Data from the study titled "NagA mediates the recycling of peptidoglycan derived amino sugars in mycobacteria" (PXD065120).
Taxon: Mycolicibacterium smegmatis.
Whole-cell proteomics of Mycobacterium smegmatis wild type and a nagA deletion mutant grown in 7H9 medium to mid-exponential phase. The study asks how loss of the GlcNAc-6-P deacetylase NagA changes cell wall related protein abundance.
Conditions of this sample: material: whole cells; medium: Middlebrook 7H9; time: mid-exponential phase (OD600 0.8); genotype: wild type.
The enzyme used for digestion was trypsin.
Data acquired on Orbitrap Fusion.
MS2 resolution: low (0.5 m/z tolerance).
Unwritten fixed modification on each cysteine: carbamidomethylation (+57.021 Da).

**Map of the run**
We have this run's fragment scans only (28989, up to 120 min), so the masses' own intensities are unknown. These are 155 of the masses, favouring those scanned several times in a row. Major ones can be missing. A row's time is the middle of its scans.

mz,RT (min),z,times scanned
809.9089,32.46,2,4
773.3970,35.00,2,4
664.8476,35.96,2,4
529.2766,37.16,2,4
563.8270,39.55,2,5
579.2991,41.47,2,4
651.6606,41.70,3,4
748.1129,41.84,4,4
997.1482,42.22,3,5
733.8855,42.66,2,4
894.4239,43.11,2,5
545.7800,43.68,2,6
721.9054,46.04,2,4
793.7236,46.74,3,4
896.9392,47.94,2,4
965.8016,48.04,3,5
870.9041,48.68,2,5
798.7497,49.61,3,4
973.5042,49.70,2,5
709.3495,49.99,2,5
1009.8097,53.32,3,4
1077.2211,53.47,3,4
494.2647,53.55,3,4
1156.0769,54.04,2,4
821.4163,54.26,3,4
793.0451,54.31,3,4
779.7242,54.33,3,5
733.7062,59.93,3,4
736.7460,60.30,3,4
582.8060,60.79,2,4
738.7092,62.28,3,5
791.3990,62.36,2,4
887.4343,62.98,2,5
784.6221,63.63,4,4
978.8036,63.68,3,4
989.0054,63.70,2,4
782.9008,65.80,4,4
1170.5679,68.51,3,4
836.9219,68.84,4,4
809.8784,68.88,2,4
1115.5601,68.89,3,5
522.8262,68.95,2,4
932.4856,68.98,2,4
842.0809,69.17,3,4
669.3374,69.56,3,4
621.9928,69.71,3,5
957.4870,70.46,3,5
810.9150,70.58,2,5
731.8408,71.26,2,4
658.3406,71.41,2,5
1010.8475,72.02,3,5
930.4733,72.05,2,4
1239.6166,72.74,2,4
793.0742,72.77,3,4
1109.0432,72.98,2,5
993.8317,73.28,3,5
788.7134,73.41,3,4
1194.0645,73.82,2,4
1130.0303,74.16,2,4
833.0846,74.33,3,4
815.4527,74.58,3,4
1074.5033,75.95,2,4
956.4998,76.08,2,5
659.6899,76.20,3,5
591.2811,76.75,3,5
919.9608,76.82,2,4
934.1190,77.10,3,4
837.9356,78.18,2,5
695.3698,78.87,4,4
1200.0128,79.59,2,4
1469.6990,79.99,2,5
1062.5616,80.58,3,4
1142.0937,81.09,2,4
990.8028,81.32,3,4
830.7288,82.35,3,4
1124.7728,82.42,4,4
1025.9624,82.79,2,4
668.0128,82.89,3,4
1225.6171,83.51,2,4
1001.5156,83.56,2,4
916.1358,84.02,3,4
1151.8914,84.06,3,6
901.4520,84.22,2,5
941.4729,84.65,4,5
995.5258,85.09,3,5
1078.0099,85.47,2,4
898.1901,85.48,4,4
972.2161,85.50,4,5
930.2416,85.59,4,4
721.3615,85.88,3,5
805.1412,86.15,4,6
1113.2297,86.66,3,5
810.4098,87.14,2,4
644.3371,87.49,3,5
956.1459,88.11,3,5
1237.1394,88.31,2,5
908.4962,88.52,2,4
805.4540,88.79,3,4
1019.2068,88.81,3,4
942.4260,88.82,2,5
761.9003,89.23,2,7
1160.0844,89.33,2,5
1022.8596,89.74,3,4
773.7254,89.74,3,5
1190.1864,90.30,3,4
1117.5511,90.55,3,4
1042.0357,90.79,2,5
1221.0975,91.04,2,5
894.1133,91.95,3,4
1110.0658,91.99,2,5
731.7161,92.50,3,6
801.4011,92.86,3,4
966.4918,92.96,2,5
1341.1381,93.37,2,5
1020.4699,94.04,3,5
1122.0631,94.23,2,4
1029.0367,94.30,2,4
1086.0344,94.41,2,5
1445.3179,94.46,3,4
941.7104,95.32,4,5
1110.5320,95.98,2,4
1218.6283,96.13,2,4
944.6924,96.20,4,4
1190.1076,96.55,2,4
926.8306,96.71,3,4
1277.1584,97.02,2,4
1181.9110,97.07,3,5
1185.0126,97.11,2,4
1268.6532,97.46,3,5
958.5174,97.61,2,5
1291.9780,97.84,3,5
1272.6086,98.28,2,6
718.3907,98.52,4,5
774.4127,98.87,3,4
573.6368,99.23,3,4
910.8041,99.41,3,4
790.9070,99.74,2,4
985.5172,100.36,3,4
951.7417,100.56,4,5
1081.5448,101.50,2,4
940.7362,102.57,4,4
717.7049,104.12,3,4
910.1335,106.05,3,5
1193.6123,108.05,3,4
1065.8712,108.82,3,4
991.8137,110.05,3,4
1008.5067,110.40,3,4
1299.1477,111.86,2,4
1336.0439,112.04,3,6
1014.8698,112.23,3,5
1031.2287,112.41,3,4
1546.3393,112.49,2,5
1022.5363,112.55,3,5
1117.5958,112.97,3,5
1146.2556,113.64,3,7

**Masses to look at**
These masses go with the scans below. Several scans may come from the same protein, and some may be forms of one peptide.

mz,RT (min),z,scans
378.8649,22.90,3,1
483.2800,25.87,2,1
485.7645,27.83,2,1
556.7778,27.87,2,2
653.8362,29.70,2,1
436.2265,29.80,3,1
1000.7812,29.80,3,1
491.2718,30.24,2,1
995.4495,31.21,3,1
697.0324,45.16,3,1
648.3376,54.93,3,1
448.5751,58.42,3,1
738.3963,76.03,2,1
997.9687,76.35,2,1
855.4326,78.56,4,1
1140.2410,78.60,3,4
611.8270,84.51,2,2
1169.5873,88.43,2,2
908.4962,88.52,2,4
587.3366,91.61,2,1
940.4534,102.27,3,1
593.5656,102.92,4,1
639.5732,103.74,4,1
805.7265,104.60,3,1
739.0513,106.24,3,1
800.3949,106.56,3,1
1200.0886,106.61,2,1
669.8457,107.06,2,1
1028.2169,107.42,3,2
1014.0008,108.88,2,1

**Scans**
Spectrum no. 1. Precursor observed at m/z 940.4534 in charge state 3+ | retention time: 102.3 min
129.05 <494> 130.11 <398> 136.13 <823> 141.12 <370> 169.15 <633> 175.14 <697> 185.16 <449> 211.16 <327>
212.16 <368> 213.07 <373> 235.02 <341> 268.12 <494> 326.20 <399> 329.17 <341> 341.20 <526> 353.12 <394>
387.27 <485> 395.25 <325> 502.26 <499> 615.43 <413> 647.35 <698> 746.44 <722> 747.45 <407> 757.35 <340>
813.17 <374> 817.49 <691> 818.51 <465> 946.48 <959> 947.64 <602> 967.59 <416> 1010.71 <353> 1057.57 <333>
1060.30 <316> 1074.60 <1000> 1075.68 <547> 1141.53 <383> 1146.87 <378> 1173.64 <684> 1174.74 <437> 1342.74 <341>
Explained peaks: y9+ (1074.60), y8+ (946.48), immonium Y (136.13), y6+ (746.44), b5+ (647.35), y1+ (175.14), y7+ (817.49), y10+ (1173.64), y8+ isotope (947.64), y9+ isotope (1075.68), y4+ (502.26), y3+ (387.27), y7+ isotope (818.51), y10+ isotope (1174.74), y5+ (615.43), y6+ isotope (747.45)
Possible peptides:
#1 FFSHQPDLNYDNPAVQEAMLDVLR (confidence 90%)
From: Trehalose synthase/amylase TreS (treS, A0R6E0)

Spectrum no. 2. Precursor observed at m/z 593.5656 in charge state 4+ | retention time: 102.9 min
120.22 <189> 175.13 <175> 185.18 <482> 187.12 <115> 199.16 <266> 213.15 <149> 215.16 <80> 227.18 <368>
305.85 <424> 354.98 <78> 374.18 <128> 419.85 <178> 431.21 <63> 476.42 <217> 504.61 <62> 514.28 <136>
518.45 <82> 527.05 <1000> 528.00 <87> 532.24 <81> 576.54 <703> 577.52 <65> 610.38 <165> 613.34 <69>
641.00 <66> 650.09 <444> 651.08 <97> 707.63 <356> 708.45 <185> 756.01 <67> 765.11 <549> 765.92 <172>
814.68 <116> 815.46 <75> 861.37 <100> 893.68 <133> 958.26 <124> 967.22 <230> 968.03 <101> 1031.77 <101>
Explained peaks: y9++ (527.05), y10++ (576.54), y13++ (765.11), a2+ (185.18), y11++ (650.09), y5++ (305.85), y12++ (707.63), y17++ (967.22), y8++ (476.42), immonium F (120.22), y7++ (419.85), y1+ (175.13), y5+ (610.38), b2+ (213.15), y16++ (893.68), y17-H2O++ or b9+ (958.26), y14++ (814.68), y18++ (1031.77), y13-H2O++ (756.01), y11-H2O++ (641.00)
Possible peptides:
#1 VLPEFGTVDDFVTLLDAAHRR (confidence 99%)
From: Trehalose synthase/amylase TreS (treS, A0R6E0)

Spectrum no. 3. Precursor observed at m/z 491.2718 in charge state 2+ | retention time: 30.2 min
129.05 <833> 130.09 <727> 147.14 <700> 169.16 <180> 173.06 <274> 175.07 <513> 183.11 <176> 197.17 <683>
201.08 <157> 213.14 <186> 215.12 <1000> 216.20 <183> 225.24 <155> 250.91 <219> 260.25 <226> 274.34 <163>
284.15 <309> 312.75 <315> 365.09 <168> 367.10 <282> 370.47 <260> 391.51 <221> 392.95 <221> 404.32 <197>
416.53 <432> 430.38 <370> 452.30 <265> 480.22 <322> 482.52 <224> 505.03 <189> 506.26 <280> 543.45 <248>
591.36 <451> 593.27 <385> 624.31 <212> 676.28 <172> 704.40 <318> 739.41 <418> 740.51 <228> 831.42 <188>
Explained peaks: a2+ (215.12), y1-H2O+ (129.05), y1+ (147.14), b6-H2O+ (591.36), y7+ (739.41), y4+ (430.38), b7-H2O+ (704.40), y6++ (312.75), y5++ (284.15), y7++ (370.47), y7+ isotope (740.51), y2+ (260.25), precursor-H2O++ (482.52), y6+ (624.31), b2-H2O+ (225.24)
Possible peptides:
#1 EIDGHGLLK (confidence 99%)
From: Short-chain dehydrogenase/reductase SDR (MSMEI_5851, I7GFZ0)

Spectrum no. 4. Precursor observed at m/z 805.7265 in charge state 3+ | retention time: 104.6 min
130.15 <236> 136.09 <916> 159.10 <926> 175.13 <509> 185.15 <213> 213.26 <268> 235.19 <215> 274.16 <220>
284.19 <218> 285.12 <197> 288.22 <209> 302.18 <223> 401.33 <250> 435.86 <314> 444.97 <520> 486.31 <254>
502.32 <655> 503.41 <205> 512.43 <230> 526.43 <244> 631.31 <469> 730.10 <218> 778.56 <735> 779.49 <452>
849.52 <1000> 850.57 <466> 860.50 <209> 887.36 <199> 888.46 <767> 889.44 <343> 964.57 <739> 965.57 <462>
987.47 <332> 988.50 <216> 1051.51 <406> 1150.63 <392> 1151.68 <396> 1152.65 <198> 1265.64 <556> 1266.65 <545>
Explained peaks: y7+ (849.52), immonium W (159.10), immonium Y (136.09), b8+ (888.46), y8+ (964.57), y6+ (778.56), y4+ (502.32), y10+ or b11+ (1265.64), b8++ (444.97), y1+ (175.13), y5+ (631.31), y7+ isotope (850.57), y6+ isotope (779.49), b9+ (1051.51), y9+ or b10+ (1150.63), b8+ isotope (889.44), b4+ (486.31), y3+ (401.33), b9++ (526.43), a8+ (860.50), y2+ (288.22), y4+ isotope (503.41)
Possible peptides:
#1 TDRLPM(ox)SAYVDWDAFETLLR (confidence 99%)
From: NAD(P)H nitroreductase acg (MSMEI_5108, I7G751)

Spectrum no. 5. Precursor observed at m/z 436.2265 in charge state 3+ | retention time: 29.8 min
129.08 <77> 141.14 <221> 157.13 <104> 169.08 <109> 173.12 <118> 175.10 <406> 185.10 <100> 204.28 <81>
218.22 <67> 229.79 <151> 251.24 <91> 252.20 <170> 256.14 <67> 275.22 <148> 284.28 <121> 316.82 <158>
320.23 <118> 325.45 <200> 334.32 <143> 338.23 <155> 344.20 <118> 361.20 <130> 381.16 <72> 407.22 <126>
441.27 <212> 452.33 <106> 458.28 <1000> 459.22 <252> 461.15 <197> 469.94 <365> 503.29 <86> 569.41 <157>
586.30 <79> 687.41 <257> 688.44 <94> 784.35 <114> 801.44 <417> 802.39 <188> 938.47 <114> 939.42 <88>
Explained peaks: y3+ (458.28), y6+ (801.44), y1+ (175.10), y7++ (469.94), y5+ (687.41), y3+ isotope (459.22), a2+ (141.14), y3-NH3+ (441.27), y6+ isotope (802.39), y3++ (229.79), y2+ (361.20), y5++ or y2-NH3+ (344.20), y7+ (938.47), y6-NH3+ (784.35), b2+ (169.08), y1-H2O+ (157.13), y5+ isotope (688.44), y7+ isotope (939.42), y4+ (586.30), b3+ (256.14)
Possible peptides:
#1 APSLHNTQPWR (confidence 99%)
From: NAD(P)H nitroreductase acg (MSMEI_5108, I7G751)

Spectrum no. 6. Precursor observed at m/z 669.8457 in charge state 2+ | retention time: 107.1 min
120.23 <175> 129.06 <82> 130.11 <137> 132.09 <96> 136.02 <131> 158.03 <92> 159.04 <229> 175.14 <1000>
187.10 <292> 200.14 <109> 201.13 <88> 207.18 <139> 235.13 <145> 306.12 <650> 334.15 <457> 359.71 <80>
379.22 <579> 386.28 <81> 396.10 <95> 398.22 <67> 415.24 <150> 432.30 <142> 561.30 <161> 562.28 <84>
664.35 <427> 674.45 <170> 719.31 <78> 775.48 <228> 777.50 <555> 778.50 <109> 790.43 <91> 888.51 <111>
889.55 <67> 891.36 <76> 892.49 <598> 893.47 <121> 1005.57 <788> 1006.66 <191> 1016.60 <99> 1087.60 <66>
Explained peaks: y1+ (175.14), y9+ (1005.57), a2+ (306.12), y8+ (892.49), y3+ (379.22), y7+ (777.50), b2+ (334.15), y6+ (664.35), immonium W (159.04), y9+ isotope (1006.66), y8+ isotope (893.47), y7+ isotope (778.50), y1-NH3+ (158.03), b4+ (562.28)
Possible peptides:
#1 FWLDLGIDGFR (confidence 99%)
From: Trehalose synthase/amylase TreS (treS, A0R6E0)

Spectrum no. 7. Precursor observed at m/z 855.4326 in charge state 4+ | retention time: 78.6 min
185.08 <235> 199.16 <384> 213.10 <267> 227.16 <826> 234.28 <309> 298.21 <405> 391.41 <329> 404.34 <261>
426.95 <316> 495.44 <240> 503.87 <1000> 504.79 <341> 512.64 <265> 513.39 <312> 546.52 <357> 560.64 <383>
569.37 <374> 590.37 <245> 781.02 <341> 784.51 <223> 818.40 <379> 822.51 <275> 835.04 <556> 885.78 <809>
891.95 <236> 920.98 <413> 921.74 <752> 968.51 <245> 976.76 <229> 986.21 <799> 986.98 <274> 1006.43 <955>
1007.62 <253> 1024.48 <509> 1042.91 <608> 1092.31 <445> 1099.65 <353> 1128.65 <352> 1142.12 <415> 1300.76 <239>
Explained peaks: y19++ (986.21), y20++ (1042.91), b10+ (1024.48), y21++ (1092.31), b11++ (569.37), b7++ (391.41), b8++ (426.95), y2+ (234.28), b10++ (512.64), y4+ (404.34), y6+ (590.37), y17++ (891.95)
Possible peptides:
#1 RPALNNDAATIVVLSTDGYSREDALDAGEGLSK (confidence 90%)
From: NAD(P)H nitroreductase acg (MSMEI_5108, I7G751)

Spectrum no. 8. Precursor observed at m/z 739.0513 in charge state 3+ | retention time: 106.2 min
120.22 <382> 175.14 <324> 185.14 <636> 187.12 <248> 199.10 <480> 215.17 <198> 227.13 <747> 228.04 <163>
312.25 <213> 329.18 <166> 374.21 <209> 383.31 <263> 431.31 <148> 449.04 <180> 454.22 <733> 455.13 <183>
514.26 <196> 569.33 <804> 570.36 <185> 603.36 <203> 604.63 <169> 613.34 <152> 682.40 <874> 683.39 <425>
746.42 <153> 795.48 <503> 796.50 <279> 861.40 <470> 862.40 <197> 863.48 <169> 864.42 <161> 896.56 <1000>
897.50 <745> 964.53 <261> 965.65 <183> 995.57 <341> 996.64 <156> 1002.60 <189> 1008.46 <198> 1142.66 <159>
Compared with scan 2, this peptide measures about 156.10 Da lighter. Shared peaks include scan 2's y1+. Moved by the same mass, divided by the ion's charge: scan 2's y5+ to 454.22 (y4+ here), y9++ to 449.04 (y8++ here).
Explained peaks: y8+ (896.56), y6+ (682.40), y5+ (569.33), y4+ (454.22), a2+ (185.14), y7+ (795.48), y6+ isotope (683.39), immonium F (120.22), y9+ (995.57), y1+ (175.14), y7+ isotope (796.50), y3+ (383.31), y2+ (312.25), y5+ isotope (570.36), y4+ isotope (455.13), y8++ (449.04), y10+ (1142.66), y9+ isotope (996.64)
Possible peptides:
#1 VLPEFGTVDDFVTLLDAAHR (confidence 99%)
From: Trehalose synthase/amylase TreS (treS, A0R6E0)

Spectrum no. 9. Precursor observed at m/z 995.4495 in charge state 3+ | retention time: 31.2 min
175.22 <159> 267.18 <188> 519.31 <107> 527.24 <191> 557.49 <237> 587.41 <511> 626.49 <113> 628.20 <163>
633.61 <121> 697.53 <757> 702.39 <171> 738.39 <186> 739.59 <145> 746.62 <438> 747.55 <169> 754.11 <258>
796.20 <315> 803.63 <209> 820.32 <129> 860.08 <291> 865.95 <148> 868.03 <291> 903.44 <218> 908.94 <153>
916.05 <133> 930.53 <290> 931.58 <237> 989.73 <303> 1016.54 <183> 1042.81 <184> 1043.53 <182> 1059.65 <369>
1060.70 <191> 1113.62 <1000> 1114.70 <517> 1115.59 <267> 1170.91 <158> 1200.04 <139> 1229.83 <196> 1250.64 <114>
Explained peaks: y10+ (1113.62), b13++ (697.53), y10+ isotope (1114.70), y5+ (587.41), precursor-H2O+++ (989.73), b16++ (868.03), b14++ (754.11), y10++ (557.49), b15++ (803.63), y23++ (1229.83), b4+ (527.24), b6-H2O+ (738.39), y9+ (1016.54), y6+ (702.39), b5+ (628.20), y1+ (175.22), y25+++ (908.94), y24+++ (865.95), y17-H2O++ (916.05), y23+++ (820.32), b11++ (633.61), y11+ (1250.64), b9++ (519.31)
Possible peptides:
#1 MEEHTQGSHVEAGIVEHPNAEDFGHAR (confidence 99%)
From: Trehalose synthase/amylase TreS (treS, A0R6E0)

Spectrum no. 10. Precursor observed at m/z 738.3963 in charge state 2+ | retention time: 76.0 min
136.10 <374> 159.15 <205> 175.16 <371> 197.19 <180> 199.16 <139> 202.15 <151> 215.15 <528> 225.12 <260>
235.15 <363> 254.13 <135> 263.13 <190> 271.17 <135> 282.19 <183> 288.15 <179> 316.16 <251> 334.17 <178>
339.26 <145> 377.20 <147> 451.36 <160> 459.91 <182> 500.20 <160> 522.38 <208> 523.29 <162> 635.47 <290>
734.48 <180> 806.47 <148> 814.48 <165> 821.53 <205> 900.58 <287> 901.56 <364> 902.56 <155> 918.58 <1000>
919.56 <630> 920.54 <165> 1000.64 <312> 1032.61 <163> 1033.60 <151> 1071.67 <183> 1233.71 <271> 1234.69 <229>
Explained peaks: y8+ (918.58), y8+ isotope (919.56), a2+ (215.15), immonium Y (136.10), y1+ (175.16), y8-NH3+ (901.56), y5+ (635.47), y8-H2O+ (900.58), y12+ (1233.71), b2-H2O+ (225.12), y12+ isotope (1234.69), y4+ (522.38), y7+ (821.53), b3-H2O+ (282.19), y8++ (459.91), y6+ (734.48), y2+ (288.15), y9+ (1032.61), y3+ (451.36), y8-NH3+ isotope (902.56), b4-H2O+ (339.26), y2-NH3+ (271.17)
Possible peptides:
#1 ELGGSNPSVLAYIR (confidence 99%)
From: Trehalose synthase/amylase TreS (treS, A0R6E0)

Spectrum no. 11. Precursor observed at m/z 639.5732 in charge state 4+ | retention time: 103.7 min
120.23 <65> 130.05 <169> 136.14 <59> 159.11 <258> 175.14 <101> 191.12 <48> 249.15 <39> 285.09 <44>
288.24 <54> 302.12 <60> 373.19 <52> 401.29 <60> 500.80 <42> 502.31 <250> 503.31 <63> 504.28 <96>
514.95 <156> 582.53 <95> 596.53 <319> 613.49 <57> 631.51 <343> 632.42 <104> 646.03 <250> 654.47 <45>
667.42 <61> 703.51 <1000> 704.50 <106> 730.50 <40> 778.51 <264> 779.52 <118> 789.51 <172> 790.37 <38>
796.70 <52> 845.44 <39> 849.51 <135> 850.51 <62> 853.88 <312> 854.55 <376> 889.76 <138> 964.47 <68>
Relative to scan 4, this peptide measures about 140.11 Da heavier. Recurring here: scan 4's y1+, y2+, y3+, y4+, y5+, y6+, y7+ and y8+. Shifted by that mass, divided by the ion's charge: scan 4's b8++ to 514.95 (b9++ here), b9++ to 596.53 (b10++ here).
Explained peaks: b12++ (703.51), y5+ (631.51), b10++ (596.53), b14++ (853.88), y6+ (778.51), immonium W (159.11), y4+ (502.31), b11++ (646.03), b2++ (130.05), b9++ (514.95), b15++ (889.76), y7+ (849.51), y6+ isotope (779.52), y5+ isotope (632.42), y1+ (175.14), y8+ (964.47), immonium F (120.23), y4+ isotope (503.31), y7+ isotope (850.51), y3+ (401.29), immonium Y (136.14), y2+ (288.24), b13++ (796.70), b3+ (373.19)
Possible peptides:
#1 RTDRLPMSAYVDWDAFETLLR (confidence 99%)
From: NAD(P)H nitroreductase acg (MSMEI_5108, I7G751)

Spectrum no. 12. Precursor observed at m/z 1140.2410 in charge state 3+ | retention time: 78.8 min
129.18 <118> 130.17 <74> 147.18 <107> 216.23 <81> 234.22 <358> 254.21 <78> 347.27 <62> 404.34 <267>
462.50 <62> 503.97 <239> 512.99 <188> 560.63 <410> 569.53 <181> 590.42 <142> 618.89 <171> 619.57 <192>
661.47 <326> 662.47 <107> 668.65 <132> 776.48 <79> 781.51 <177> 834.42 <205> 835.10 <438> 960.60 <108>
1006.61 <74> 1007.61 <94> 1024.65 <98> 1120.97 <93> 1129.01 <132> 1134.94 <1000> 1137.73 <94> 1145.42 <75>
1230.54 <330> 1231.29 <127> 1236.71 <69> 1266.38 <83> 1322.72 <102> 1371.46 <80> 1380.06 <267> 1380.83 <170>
The same neutral mass as scan 7, in a different charge state and at about the same time. Recurring here: scan 7's b10+, b10++, b11++, y2+, y4+ and y6+.
Explained peaks: b11-H2O++ (560.63), y2+ (234.22), b23++ (1230.54), y7+ (661.47), b26++ (1380.06), y4+ (404.34), b10-H2O++ (503.97), y16++ or b8-H2O+ (834.42), b10++ (512.99), b11++ (569.53), b7+ (781.51), b12++ (618.89), y6+ (590.42), b13++ (668.65), a1+ or y1-H2O+ (129.18), y10+ (960.60), y1+ (147.18), y7+ isotope (662.47), b10+ (1024.65), b10-NH3+ (1007.61), b11+ (1137.73), y2-H2O+ (216.23), y8+ (776.48), b2+ (254.21), b10-H2O+ (1006.61), b12+ (1236.71), b9++ (462.50), y3+ (347.27)
Possible peptides:
#1 RPALNNDAATIVVLSTDGYSREDALDAGEGLSK (confidence 99%)
From: NAD(P)H nitroreductase acg (MSMEI_5108, I7G751)

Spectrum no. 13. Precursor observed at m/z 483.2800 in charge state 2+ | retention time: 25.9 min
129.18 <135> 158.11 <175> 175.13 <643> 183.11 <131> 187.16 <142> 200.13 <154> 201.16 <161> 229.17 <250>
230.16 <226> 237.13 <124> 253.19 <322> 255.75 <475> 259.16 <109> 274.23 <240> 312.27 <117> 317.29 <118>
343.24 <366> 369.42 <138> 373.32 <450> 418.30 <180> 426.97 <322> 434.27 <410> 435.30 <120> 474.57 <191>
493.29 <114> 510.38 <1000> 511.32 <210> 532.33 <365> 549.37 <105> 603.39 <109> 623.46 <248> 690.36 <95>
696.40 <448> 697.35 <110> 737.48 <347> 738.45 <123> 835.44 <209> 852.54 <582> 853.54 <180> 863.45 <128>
Explained peaks: y4+ (510.38), y1+ (175.13), y7+ (852.54), y4++ (255.75), y3+ (373.32), b3+ (343.24), y6+ (737.48), y7++ (426.97), b2+ (229.17), y5+ (623.46), y2+ (274.23), y4+ isotope (511.32), precursor-H2O++ (474.57), y7+ isotope (853.54), y1-NH3+ (158.11), a2+ (201.16), y6++ (369.42), y6+ isotope (738.45), y5++ (312.27)
Possible peptides:
#1 IDNIHVVR (confidence 99%)
From: Cyclic pyranopterin monophosphate synthase (moaC, A0R448)

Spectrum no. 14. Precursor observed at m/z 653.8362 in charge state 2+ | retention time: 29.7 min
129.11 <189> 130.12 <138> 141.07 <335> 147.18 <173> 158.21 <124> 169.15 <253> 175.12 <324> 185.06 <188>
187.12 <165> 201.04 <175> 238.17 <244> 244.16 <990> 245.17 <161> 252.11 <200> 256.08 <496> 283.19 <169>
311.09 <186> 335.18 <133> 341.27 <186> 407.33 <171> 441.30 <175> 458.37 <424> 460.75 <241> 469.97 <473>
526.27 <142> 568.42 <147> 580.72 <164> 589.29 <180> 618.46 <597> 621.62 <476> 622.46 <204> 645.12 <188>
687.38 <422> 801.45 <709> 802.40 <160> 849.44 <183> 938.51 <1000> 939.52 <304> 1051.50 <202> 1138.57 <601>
The same neutral mass as scan 5, at another charge and at about the same time. Recurring here: scan 5's b2+, b3+, y1+, y3+, y5+, y6+, y7+ and y7++.
Explained peaks: y7+ (938.51), y6+ (801.45), y9+ (1138.57), y10++ (618.46), b3+ (256.08), y7++ (469.97), y3+ (458.37), y5+ (687.38), a2+ (141.07), y1+ (175.12), y7+ isotope (939.52), b2+ (169.15), b3-H2O+ (238.17), y7-H2O++ (460.75), y8+ (1051.50), precursor-H2O++ (645.12), a4+ (341.27), b8+ (849.44), y3-NH3+ (441.30), y6+ isotope (802.40), y8++ (526.27), y5-H2O++ (335.18), y1-NH3+ (158.21)
Possible peptides:
#1 APSLHNTQPWR (confidence 99%)
From: NAD(P)H nitroreductase acg (MSMEI_5108, I7G751)

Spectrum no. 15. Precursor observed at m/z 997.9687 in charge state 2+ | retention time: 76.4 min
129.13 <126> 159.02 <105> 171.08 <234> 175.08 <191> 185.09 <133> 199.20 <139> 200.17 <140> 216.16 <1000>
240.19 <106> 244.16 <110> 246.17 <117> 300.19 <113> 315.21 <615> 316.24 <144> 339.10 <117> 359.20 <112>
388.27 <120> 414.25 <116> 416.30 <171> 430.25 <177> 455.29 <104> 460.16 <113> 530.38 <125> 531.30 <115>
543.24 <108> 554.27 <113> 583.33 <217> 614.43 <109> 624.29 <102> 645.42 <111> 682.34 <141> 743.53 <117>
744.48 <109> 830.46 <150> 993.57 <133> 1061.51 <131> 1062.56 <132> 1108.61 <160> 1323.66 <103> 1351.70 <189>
Explained peaks: b2+ (171.08), y1+ (175.08), y12+ (1351.70), y4+ (430.25), y10+ (1108.61), y8+ (830.46), y9+ (993.57), y7+ (743.53), y2+ (246.17), b3+ (300.19), y3+ (359.20), y6+ (614.43), b6+ (543.24)
Possible peptides:
#1 LGEDGATDQDYSEAIALAR (confidence 99%)
From: Acyl-CoA dehydrogenase (fadE24, I7FZC5)

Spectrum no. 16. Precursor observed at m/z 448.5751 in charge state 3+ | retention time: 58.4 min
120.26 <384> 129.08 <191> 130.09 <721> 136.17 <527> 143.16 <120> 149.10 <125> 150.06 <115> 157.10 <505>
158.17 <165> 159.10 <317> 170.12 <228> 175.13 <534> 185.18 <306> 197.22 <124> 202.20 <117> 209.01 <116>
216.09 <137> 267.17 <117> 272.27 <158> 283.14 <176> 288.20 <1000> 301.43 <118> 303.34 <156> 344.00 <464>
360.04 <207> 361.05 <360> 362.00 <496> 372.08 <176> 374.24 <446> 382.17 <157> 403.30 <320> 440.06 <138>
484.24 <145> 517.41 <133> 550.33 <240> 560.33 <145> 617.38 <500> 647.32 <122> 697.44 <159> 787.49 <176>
Explained peaks: y2+ (288.20), y1+ (175.13), immonium Y (136.17), y1-H2O+ (157.10), immonium F (120.26), y3+ (403.30), y4+ (550.33), y5+ (697.44), b4+ (484.24), b5+ (647.32), y3++ (202.20)
Possible peptides:
#1 LKQNYFFDLR (confidence 99%)
From: FAD-containing monooxygenase EthA (ethA, A0R665)

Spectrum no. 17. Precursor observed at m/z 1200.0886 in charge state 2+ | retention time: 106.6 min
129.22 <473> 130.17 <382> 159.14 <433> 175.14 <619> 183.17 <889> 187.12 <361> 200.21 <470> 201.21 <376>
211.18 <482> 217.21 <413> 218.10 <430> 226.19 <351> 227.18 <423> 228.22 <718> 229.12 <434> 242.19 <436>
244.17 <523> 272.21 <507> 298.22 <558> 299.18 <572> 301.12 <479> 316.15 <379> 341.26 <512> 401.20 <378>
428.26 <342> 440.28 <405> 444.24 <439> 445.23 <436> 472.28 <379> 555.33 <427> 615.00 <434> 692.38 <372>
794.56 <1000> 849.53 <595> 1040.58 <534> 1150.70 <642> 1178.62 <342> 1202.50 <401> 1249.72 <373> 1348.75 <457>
Against scan 4, the neutral mass is about 16.00 Da lighter. The peaks in common include scan 4's y1+, y3+ and y7+.
Explained peaks: y9+ (1150.70), y1+ (175.14), y7+ (849.53), immonium W (159.14), b2+ (217.21), y3+ (401.20), b11+ (1249.72)
Possible peptides:
#1 TDRLPMSAYVDWDAFETLLR (confidence 90%)
From: NAD(P)H nitroreductase acg (MSMEI_5108, I7G751)

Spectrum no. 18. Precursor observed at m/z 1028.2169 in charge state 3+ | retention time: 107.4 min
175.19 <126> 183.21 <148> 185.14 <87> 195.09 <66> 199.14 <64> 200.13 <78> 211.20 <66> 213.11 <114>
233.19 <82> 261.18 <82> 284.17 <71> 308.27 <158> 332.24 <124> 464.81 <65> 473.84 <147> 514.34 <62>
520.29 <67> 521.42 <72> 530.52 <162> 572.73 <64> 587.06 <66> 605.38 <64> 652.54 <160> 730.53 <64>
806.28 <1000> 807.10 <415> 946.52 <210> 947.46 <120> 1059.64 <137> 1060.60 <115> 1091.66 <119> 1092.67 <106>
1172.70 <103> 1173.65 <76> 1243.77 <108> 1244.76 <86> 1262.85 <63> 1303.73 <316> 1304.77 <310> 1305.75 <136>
Explained peaks: y14++ (806.28), y11+ (1303.73), y11+ isotope (1304.77), b8+ (946.52), b9++ (530.52), y11++ (652.54), b8++ (473.84), b9+ (1059.64), y1+ (175.19), b8+ isotope (947.46), y9+ (1091.66), b9+ isotope (1060.60), b11+ (1243.77), b10+ (1172.70), b11+ isotope (1244.76), b2-NH3+ (200.13), b10+ isotope (1173.65), b4+ (520.29), b10++ (587.06), b6+ (730.53), y5+ (605.38), b2-H2O+ (199.14)
Possible peptides:
#1 ESRFPISEILAQTPPIPDTAQWGIFLR (confidence 90%)
From: Trehalose synthase/amylase TreS (treS, A0R6E0)

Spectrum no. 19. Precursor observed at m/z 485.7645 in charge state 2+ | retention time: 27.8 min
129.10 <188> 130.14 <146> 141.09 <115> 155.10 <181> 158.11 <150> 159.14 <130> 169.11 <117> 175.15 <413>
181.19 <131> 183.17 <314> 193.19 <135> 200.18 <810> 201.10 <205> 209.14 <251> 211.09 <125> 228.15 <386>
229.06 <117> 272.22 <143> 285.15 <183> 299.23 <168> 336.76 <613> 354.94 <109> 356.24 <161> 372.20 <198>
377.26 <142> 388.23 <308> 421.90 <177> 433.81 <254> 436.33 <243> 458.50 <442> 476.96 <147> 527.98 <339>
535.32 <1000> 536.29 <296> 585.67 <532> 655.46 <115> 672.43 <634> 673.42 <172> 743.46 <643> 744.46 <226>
Explained peaks: y4+ (535.32), a2+ (200.18), y6+ (743.46), y5+ (672.43), y5++ (336.76), y1+ (175.15), b2+ (228.15), y3+ (388.23), y4+ isotope (536.29), b4+ (436.33), y6+ isotope (744.46), y6++ (372.20), y5+ isotope (673.42), b3+ (299.23), y1-NH3+ (158.11), precursor-H2O++ (476.96), b2-NH3+ (211.09)
Possible peptides:
#1 NLAHFVNR (confidence 99%)
From: FAD-containing monooxygenase EthA (ethA, A0R665)

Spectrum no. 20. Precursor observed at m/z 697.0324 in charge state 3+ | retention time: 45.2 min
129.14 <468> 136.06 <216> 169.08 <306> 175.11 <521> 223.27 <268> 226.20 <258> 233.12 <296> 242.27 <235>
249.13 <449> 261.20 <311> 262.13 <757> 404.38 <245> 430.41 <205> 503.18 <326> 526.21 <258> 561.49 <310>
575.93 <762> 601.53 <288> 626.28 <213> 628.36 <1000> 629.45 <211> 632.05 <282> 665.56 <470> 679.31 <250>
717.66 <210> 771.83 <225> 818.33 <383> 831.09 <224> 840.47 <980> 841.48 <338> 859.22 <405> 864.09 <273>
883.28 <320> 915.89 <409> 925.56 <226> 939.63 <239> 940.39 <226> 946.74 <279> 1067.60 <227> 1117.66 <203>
Explained peaks: y6+ (628.36), y8+ (840.47), b10++ (575.93), y2+ (262.13), y1+ (175.11), y8+ isotope (841.48), y16++ (883.28), a2+ (169.08), y17+++ (632.05), y9+ (939.63), y10+ (1067.60), y6+ isotope (629.45)
Possible peptides:
#1 VPQAQFTHIKVPDGPPDSR (confidence 90%)
From: Alcohol dehydrogenase GroES-like protein (MSMEI_6438, I7GGK5)

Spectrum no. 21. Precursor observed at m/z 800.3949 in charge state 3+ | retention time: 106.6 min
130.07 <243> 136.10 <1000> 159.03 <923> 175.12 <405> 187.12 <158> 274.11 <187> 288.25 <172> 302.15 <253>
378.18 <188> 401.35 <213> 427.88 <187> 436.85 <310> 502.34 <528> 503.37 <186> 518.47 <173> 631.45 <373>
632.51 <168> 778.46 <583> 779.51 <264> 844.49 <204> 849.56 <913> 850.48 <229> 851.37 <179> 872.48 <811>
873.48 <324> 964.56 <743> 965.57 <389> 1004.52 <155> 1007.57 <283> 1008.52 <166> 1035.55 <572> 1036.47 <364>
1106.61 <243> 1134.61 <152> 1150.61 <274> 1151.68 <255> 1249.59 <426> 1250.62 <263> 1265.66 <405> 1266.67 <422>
The same neutral mass as scan 17, at another charge and at about the same time. The peaks in common include scan 17's b11+, y1+, y3+, y7+ and y9+.
Explained peaks: immonium Y (136.10), immonium W (159.03), y7+ (849.56), b8+ (872.48), y8+ (964.56), y6+ (778.46), b9+ (1035.55), y4+ (502.34), b11+ (1249.59), y10+ (1265.66), y1+ (175.12), y8+ isotope (965.57), y5+ (631.45), b9+ isotope (1036.47), b8+ isotope (873.48), b8++ (436.85), a9+ (1007.57), y9+ (1150.61), y6+ isotope (779.51), b11+ isotope (1250.62), a10+ (1106.61), y7+ isotope (850.48), y3+ (401.35), a8+ (844.49), b8-H2O++ (427.88), y4+ isotope (503.37), b9++ (518.47), y2+ (288.25), y5+ isotope (632.51), b3++ (187.12), b10+ (1134.61)
Possible peptides:
#1 TDRLPMSAYVDWDAFETLLR (confidence 99%)
From: NAD(P)H nitroreductase acg (MSMEI_5108, I7G751)

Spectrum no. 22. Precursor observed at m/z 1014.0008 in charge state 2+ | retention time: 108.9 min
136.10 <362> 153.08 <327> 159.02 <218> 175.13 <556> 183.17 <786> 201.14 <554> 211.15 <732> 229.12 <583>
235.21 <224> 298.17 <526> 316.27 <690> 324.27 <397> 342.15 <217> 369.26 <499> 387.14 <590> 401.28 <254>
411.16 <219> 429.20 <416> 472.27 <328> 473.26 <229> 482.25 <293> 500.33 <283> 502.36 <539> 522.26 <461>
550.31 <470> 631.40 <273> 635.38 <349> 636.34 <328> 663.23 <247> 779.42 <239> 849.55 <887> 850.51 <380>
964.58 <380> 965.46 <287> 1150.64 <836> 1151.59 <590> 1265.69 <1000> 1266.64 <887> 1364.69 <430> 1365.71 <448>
Relative to scan 17, this peptide measures about 372.18 Da lighter. Shared peaks include scan 17's y1+, y3+, y7+ and y9+.
Explained peaks: y10+ (1265.69), y10+ isotope (1266.64), y7+ (849.55), y9+ (1150.64), a2+ (183.17), b2+ (211.15), y9+ isotope (1151.59), y1+ (175.13), y4+ (502.36), y11+ isotope (1365.71), y11+ (1364.69), b4+ (429.20), b3-H2O+ (324.27), y8+ (964.58), y7+ isotope (850.51), immonium Y (136.10), a6+ (635.38), a5+ (472.27), b5-H2O+ (482.25), y8+ isotope (965.46), b5+ (500.33), y5+ (631.40), y3+ (401.28), b6+ (663.23), b4-H2O+ (411.16), immonium W (159.02), b3+ (342.15)
Possible peptides:
#1 LPMSAYVDWDAFETLLR (confidence 99%)
From: NAD(P)H nitroreductase acg (MSMEI_5108, I7G751)

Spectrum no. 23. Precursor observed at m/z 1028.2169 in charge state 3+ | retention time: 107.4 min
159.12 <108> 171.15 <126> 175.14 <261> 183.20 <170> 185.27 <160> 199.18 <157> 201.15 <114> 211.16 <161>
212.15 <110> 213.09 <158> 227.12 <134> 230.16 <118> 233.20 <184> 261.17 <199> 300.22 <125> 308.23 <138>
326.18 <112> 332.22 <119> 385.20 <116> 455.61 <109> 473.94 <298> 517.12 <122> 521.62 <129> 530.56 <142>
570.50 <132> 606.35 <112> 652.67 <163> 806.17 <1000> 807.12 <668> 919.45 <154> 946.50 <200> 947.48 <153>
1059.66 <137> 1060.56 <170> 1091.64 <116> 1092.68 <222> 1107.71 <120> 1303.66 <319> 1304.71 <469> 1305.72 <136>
Same precursor as scan 18 and at about the same time. The peaks in common include scan 18's b8+, b8++, b9+, b9++, y1+, y9+, y11+ and y14++.
Explained peaks: y14++ (806.17), y11+ (1303.66), b8++ (473.94), y1+ (175.14), b8+ (946.50), y19-NH3++ or y19-H2O++ (1060.56), b2-H2O+ (199.18), y7+ (919.45), b8+ isotope (947.48), b9++ (530.56), b9+ (1059.66), y9+ (1091.64), immonium W (159.12)
Possible peptides:
#1 ESRFPISEILAQTPPIPDTAQWGIFLR (confidence 90%)
From: Trehalose synthase/amylase TreS (treS, A0R6E0)

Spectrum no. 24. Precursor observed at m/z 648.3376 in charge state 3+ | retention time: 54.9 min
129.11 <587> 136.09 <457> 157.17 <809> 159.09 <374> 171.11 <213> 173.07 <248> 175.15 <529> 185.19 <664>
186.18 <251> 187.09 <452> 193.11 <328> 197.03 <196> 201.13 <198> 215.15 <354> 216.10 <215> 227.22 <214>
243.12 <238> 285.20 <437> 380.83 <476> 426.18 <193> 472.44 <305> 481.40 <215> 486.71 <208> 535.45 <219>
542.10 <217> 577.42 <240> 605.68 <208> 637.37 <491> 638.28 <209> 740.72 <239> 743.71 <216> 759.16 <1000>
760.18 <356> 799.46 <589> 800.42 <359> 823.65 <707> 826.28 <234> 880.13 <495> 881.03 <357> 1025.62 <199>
Explained peaks: y13++ (759.16), a2+ or y1-H2O+ (157.17), y14++ (823.65), b2+ (185.19), y1+ (175.15), y15++ (880.13), y10++ (637.37), y5++ (380.83), immonium Y (136.09)
Possible peptides:
#1 ALLEGADVVISDYHERR (confidence 90%)
From: Short-chain dehydrogenase/reductase SDR (MSMEI_5851, I7GFZ0)

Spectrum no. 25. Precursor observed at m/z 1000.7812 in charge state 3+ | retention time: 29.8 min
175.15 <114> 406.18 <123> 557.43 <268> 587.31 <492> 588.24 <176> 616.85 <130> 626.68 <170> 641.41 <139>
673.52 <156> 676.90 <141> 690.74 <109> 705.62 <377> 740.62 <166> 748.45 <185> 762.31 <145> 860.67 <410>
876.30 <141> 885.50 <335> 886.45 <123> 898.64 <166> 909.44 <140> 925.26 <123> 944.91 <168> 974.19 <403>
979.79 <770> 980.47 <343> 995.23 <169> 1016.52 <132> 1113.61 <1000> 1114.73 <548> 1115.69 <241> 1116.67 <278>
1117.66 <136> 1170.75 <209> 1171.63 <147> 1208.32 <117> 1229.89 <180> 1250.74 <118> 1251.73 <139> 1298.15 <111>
Relative to scan 9, this peptide measures about 16.00 Da heavier. The peaks in common include that scan's y1+, y5+, y9+, y10+, y10++, y11+ and y23++. Moved by the same mass, divided by the ion's charge: scan 9's b11++ to 641.41, b13++ to 705.62, b14++ to 762.31, b16++ to 876.30.
Explained peaks: y10+ (1113.61), y10+ isotope (1114.73), y5+ (587.31), y16++ (860.67), y18++ (974.19), b13++ (705.62), y10++ (557.43), y23++ (1229.89), y5+ isotope (588.24), b17++ (944.91), b14++ (762.31), b12++ (676.90), b16++ (876.30), b11++ (641.41), y9+ (1016.52), b3+ (406.18), y17++ (925.26), y11+ (1250.74), y1+ (175.15), y24++ (1298.15)
Possible peptides:
#1 M(ox)EEHTQGSHVEAGIVEHPNAEDFGHAR (confidence 99%)
From: Trehalose synthase/amylase TreS (treS, A0R6E0)

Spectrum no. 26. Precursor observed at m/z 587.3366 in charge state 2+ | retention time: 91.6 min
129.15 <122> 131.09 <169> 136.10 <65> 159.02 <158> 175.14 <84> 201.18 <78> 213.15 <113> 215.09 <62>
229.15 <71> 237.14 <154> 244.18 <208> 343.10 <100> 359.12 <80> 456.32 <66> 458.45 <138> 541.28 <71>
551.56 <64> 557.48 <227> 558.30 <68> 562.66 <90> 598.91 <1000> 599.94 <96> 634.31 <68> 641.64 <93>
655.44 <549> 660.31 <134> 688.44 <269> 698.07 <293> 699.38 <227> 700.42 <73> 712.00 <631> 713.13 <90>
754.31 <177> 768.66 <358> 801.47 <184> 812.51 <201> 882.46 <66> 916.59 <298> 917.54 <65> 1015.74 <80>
Explained peaks: y8+ (916.59), y6+ (688.44), y5+ (557.48), y7+ (801.47), a2+ (131.09), b2+ (159.02), y4+ (458.45), y1+ (175.14), y9+ (1015.74), y3+ (359.12), y2-NH3+ (229.15), y5+ isotope (558.30), y8+ isotope (917.54)
Possible peptides:
#1 SAVDLMVVLAR (confidence 99%)
From: Ferredoxin-dependent glutamate synthase (MSMEG_5594, A0R3U1)

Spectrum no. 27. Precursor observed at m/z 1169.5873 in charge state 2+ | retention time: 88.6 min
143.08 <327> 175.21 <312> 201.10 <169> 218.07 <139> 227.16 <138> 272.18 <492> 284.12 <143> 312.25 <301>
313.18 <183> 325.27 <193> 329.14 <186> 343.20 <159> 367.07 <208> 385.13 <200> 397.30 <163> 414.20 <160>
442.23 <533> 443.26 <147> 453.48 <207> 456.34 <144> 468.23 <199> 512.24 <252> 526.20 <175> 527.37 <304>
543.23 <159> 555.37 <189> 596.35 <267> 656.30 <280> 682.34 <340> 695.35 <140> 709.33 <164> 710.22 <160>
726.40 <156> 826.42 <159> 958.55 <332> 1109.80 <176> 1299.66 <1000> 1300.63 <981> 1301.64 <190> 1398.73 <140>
Explained peaks: y11+ (1299.66), y11+ isotope (1300.63), b5+ (442.23), b3+ (272.18), y6+ (682.34), y8+ (958.55), b2+ (143.08), y1+ (175.21), a6+ (527.37), y2+ (312.25), b7+ (656.30), y4+ (512.24), b4+ (385.13), b6+ (555.37), b8-H2O+ (709.33), a5+ (414.20), b9+ (826.42), b5+ isotope (443.26), y12+ (1398.73)
Possible peptides:
#1 AAELGITAVNVPEDFEGIAEHR (confidence 99%)
From: Acyl-CoA dehydrogenase (fadE24, I7FZC5)

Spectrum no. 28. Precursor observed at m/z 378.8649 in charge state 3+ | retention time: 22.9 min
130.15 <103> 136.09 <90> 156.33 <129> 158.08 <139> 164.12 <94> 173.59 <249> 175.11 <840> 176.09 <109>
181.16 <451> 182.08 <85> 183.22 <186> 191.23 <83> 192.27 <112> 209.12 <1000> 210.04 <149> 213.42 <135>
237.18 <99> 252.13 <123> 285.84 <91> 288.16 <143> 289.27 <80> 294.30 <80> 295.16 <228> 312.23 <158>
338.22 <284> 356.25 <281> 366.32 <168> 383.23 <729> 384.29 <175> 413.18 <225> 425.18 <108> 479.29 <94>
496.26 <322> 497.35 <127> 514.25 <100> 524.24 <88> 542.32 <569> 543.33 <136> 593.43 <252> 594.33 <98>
Explained peaks: b2+ (209.12), y1+ (175.11), y3+ (383.23), b5+ (542.32), a2+ (181.16), y4+ (496.26), b3-H2O+ (338.22), b3+ (356.25), y5+ (593.43), y2-NH3+ (295.16), b4+ (413.18), y3+ isotope (384.29), y2+ (312.23), y1-NH3+ (158.08), b5+ isotope (543.33), y4+ isotope (497.35), y3++ (192.27), y5+ isotope (594.33), y4-NH3+ (479.29), b5-H2O+ (524.24)
Possible peptides:
#1 HAFGEPIAHR (confidence 99%)
From: Acyl-CoA dehydrogenase (fadE24, I7FZC5)

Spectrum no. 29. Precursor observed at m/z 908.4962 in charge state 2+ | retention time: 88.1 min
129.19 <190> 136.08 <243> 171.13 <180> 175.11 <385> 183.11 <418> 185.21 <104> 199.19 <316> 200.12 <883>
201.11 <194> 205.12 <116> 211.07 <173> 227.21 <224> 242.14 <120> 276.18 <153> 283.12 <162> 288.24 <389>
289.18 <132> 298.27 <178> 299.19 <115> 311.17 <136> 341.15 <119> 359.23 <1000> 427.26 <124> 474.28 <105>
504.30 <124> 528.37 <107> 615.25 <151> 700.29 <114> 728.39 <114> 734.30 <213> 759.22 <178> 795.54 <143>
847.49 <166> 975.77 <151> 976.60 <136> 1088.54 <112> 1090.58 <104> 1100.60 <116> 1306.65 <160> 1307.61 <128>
Explained peaks: y3+ (359.23), y1+ (175.11), a2+ (199.19), b2+ (227.21), y6+ (734.30), b3+ (298.27), y7+ (847.49), y14++ (795.54), b4+ (427.26), y3-H2O+ (341.15), b7+ (728.39), a7+ (700.29), y9+ (1088.54), y4+ (474.28)
Possible peptides:
#1 LIAEDGELKLFLDPSR (confidence 99%)
From: NAD(P)H nitroreductase acg (MSMEI_5108, I7G751)

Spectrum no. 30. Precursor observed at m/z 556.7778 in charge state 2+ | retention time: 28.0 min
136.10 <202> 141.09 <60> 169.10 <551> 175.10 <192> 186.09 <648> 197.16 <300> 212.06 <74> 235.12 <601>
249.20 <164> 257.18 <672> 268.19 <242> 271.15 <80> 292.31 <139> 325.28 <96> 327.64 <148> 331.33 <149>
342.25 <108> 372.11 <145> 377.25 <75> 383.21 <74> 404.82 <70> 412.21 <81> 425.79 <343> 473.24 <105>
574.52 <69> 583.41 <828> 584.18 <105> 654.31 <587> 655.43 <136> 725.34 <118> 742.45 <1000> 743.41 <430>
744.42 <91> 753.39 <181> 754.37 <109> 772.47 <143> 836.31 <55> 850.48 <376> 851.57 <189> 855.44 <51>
Explained peaks: y5+ (583.41), a2+ (235.12), y6+ (654.31), y8+ (850.48), y8++ (425.79), y1+ (175.10), y8+ isotope (851.57), y7+ (753.39), y6++ (327.64), y5++ (292.31), y6+ isotope (655.43), y7+ isotope (754.37), b3-H2O+ (342.25), y7++ (377.25)
Possible peptides:
#1 DFPVAPHSSR (confidence 99%)
From: NAD(P)H nitroreductase acg (MSMEI_5108, I7G751)

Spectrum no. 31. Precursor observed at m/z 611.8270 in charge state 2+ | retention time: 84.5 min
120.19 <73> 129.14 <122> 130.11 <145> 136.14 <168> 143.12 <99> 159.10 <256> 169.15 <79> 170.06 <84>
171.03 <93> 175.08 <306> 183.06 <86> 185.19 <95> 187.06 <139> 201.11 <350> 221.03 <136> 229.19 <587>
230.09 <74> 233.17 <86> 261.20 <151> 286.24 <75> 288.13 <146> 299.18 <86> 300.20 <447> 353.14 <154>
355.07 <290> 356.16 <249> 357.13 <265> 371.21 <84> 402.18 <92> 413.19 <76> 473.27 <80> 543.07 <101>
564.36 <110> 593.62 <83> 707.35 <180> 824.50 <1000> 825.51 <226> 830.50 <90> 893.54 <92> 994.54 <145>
Explained peaks: y6+ (824.50), b2+ (229.19), b3+ (300.20), a2+ (201.11), y1+ (175.08), y6+ isotope (825.51), immonium Y (136.14), y8+ (994.54), y4+ (564.36), a4+ (371.21), y6++ (413.19), y2-H2O+ (286.24), immonium F (120.19)
Possible peptides:
#1 LDAVPYLFER (confidence 99%)
From: Trehalose synthase/amylase TreS (treS, A0R6E0)

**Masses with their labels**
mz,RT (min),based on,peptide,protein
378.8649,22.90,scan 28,HAFGEPIAHR,fadE24
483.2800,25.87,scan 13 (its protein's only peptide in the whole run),IDNIHVVR,moaC (rests on one peptide)
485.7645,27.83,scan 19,NLAHFVNR,ethA
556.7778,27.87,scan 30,DFPVAPHSSR,NAD(P)H nitroreductase acg (I7G751)
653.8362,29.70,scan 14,APSLHNTQPWR,NAD(P)H nitroreductase acg (I7G751)
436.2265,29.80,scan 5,APSLHNTQPWR,NAD(P)H nitroreductase acg (I7G751)
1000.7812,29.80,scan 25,M(ox)EEHTQGSHVEAGIVEHPNAEDFGHAR,treS
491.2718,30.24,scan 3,EIDGHGLLK,Short-chain dehydrogenase/reductase SDR (I7GFZ0)
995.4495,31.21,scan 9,MEEHTQGSHVEAGIVEHPNAEDFGHAR,treS
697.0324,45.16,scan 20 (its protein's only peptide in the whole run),VPQAQFTHIKVPDGPPDSR,Alcohol dehydrogenase GroES-like protein (I7GGK5) (rests on one peptide)
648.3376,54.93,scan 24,ALLEGADVVISDYHERR,Short-chain dehydrogenase/reductase SDR (I7GFZ0)
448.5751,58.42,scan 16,LKQNYFFDLR,ethA
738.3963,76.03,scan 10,ELGGSNPSVLAYIR,treS
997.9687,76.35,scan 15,LGEDGATDQDYSEAIALAR,fadE24
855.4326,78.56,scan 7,RPALNNDAATIVVLSTDGYSREDALDAGEGLSK,NAD(P)H nitroreductase acg (I7G751)
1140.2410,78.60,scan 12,RPALNNDAATIVVLSTDGYSREDALDAGEGLSK,NAD(P)H nitroreductase acg (I7G751)
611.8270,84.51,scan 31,LDAVPYLFER,treS
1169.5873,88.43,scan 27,AAELGITAVNVPEDFEGIAEHR,fadE24
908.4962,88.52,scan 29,LIAEDGELKLFLDPSR,NAD(P)H nitroreductase acg (I7G751)
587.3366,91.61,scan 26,SAVDLMVVLAR,Ferredoxin-dependent glutamate synthase (A0R3U1)
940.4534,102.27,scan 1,FFSHQPDLNYDNPAVQEAMLDVLR,treS
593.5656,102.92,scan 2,VLPEFGTVDDFVTLLDAAHRR,treS
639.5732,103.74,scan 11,RTDRLPMSAYVDWDAFETLLR,NAD(P)H nitroreductase acg (I7G751)
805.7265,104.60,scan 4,TDRLPM(ox)SAYVDWDAFETLLR,NAD(P)H nitroreductase acg (I7G751)
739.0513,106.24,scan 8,VLPEFGTVDDFVTLLDAAHR,treS
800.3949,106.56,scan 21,TDRLPMSAYVDWDAFETLLR,NAD(P)H nitroreductase acg (I7G751)
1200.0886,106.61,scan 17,TDRLPMSAYVDWDAFETLLR,NAD(P)H nitroreductase acg (I7G751)
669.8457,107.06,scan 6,FWLDLGIDGFR,treS
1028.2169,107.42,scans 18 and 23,ESRFPISEILAQTPPIPDTAQWGIFLR,treS
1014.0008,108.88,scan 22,LPMSAYVDWDAFETLLR,NAD(P)H nitroreductase acg (I7G751)

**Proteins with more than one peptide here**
- Scans 1, 2, 6, 8, 9, 10, 18, 23, 25 and 31: 8 peptides of Trehalose synthase/amylase TreS (treS, A0R6E0). These scans cover residues 1-27, 101-121, 194-238, 313-339 and 497-510 of its 593 residues.
- Scans 3 and 24: 2 peptides of Short-chain dehydrogenase/reductase SDR (MSMEI_5851, I7GFZ0). These scans cover residues 9-17 and 39-55 of its 262 residues.
- Scans 4, 5, 7, 11, 12, 14, 17, 21, 22, 29 and 30: 7 peptides of NAD(P)H nitroreductase acg (MSMEI_5108, I7G751). These scans cover residues 21-47, 121-141 and 215-257 of its 329 residues.
- Scans 15, 27 and 28: 3 peptides of Acyl-CoA dehydrogenase (fadE24, I7FZC5). These scans cover residues 146-167, 322-340 and 366-375 of its 465 residues.
- Scans 16 and 19: 2 peptides of FAD-containing monooxygenase EthA (ethA, A0R665). These scans cover residues 232-239 and 457-466 of its 492 residues.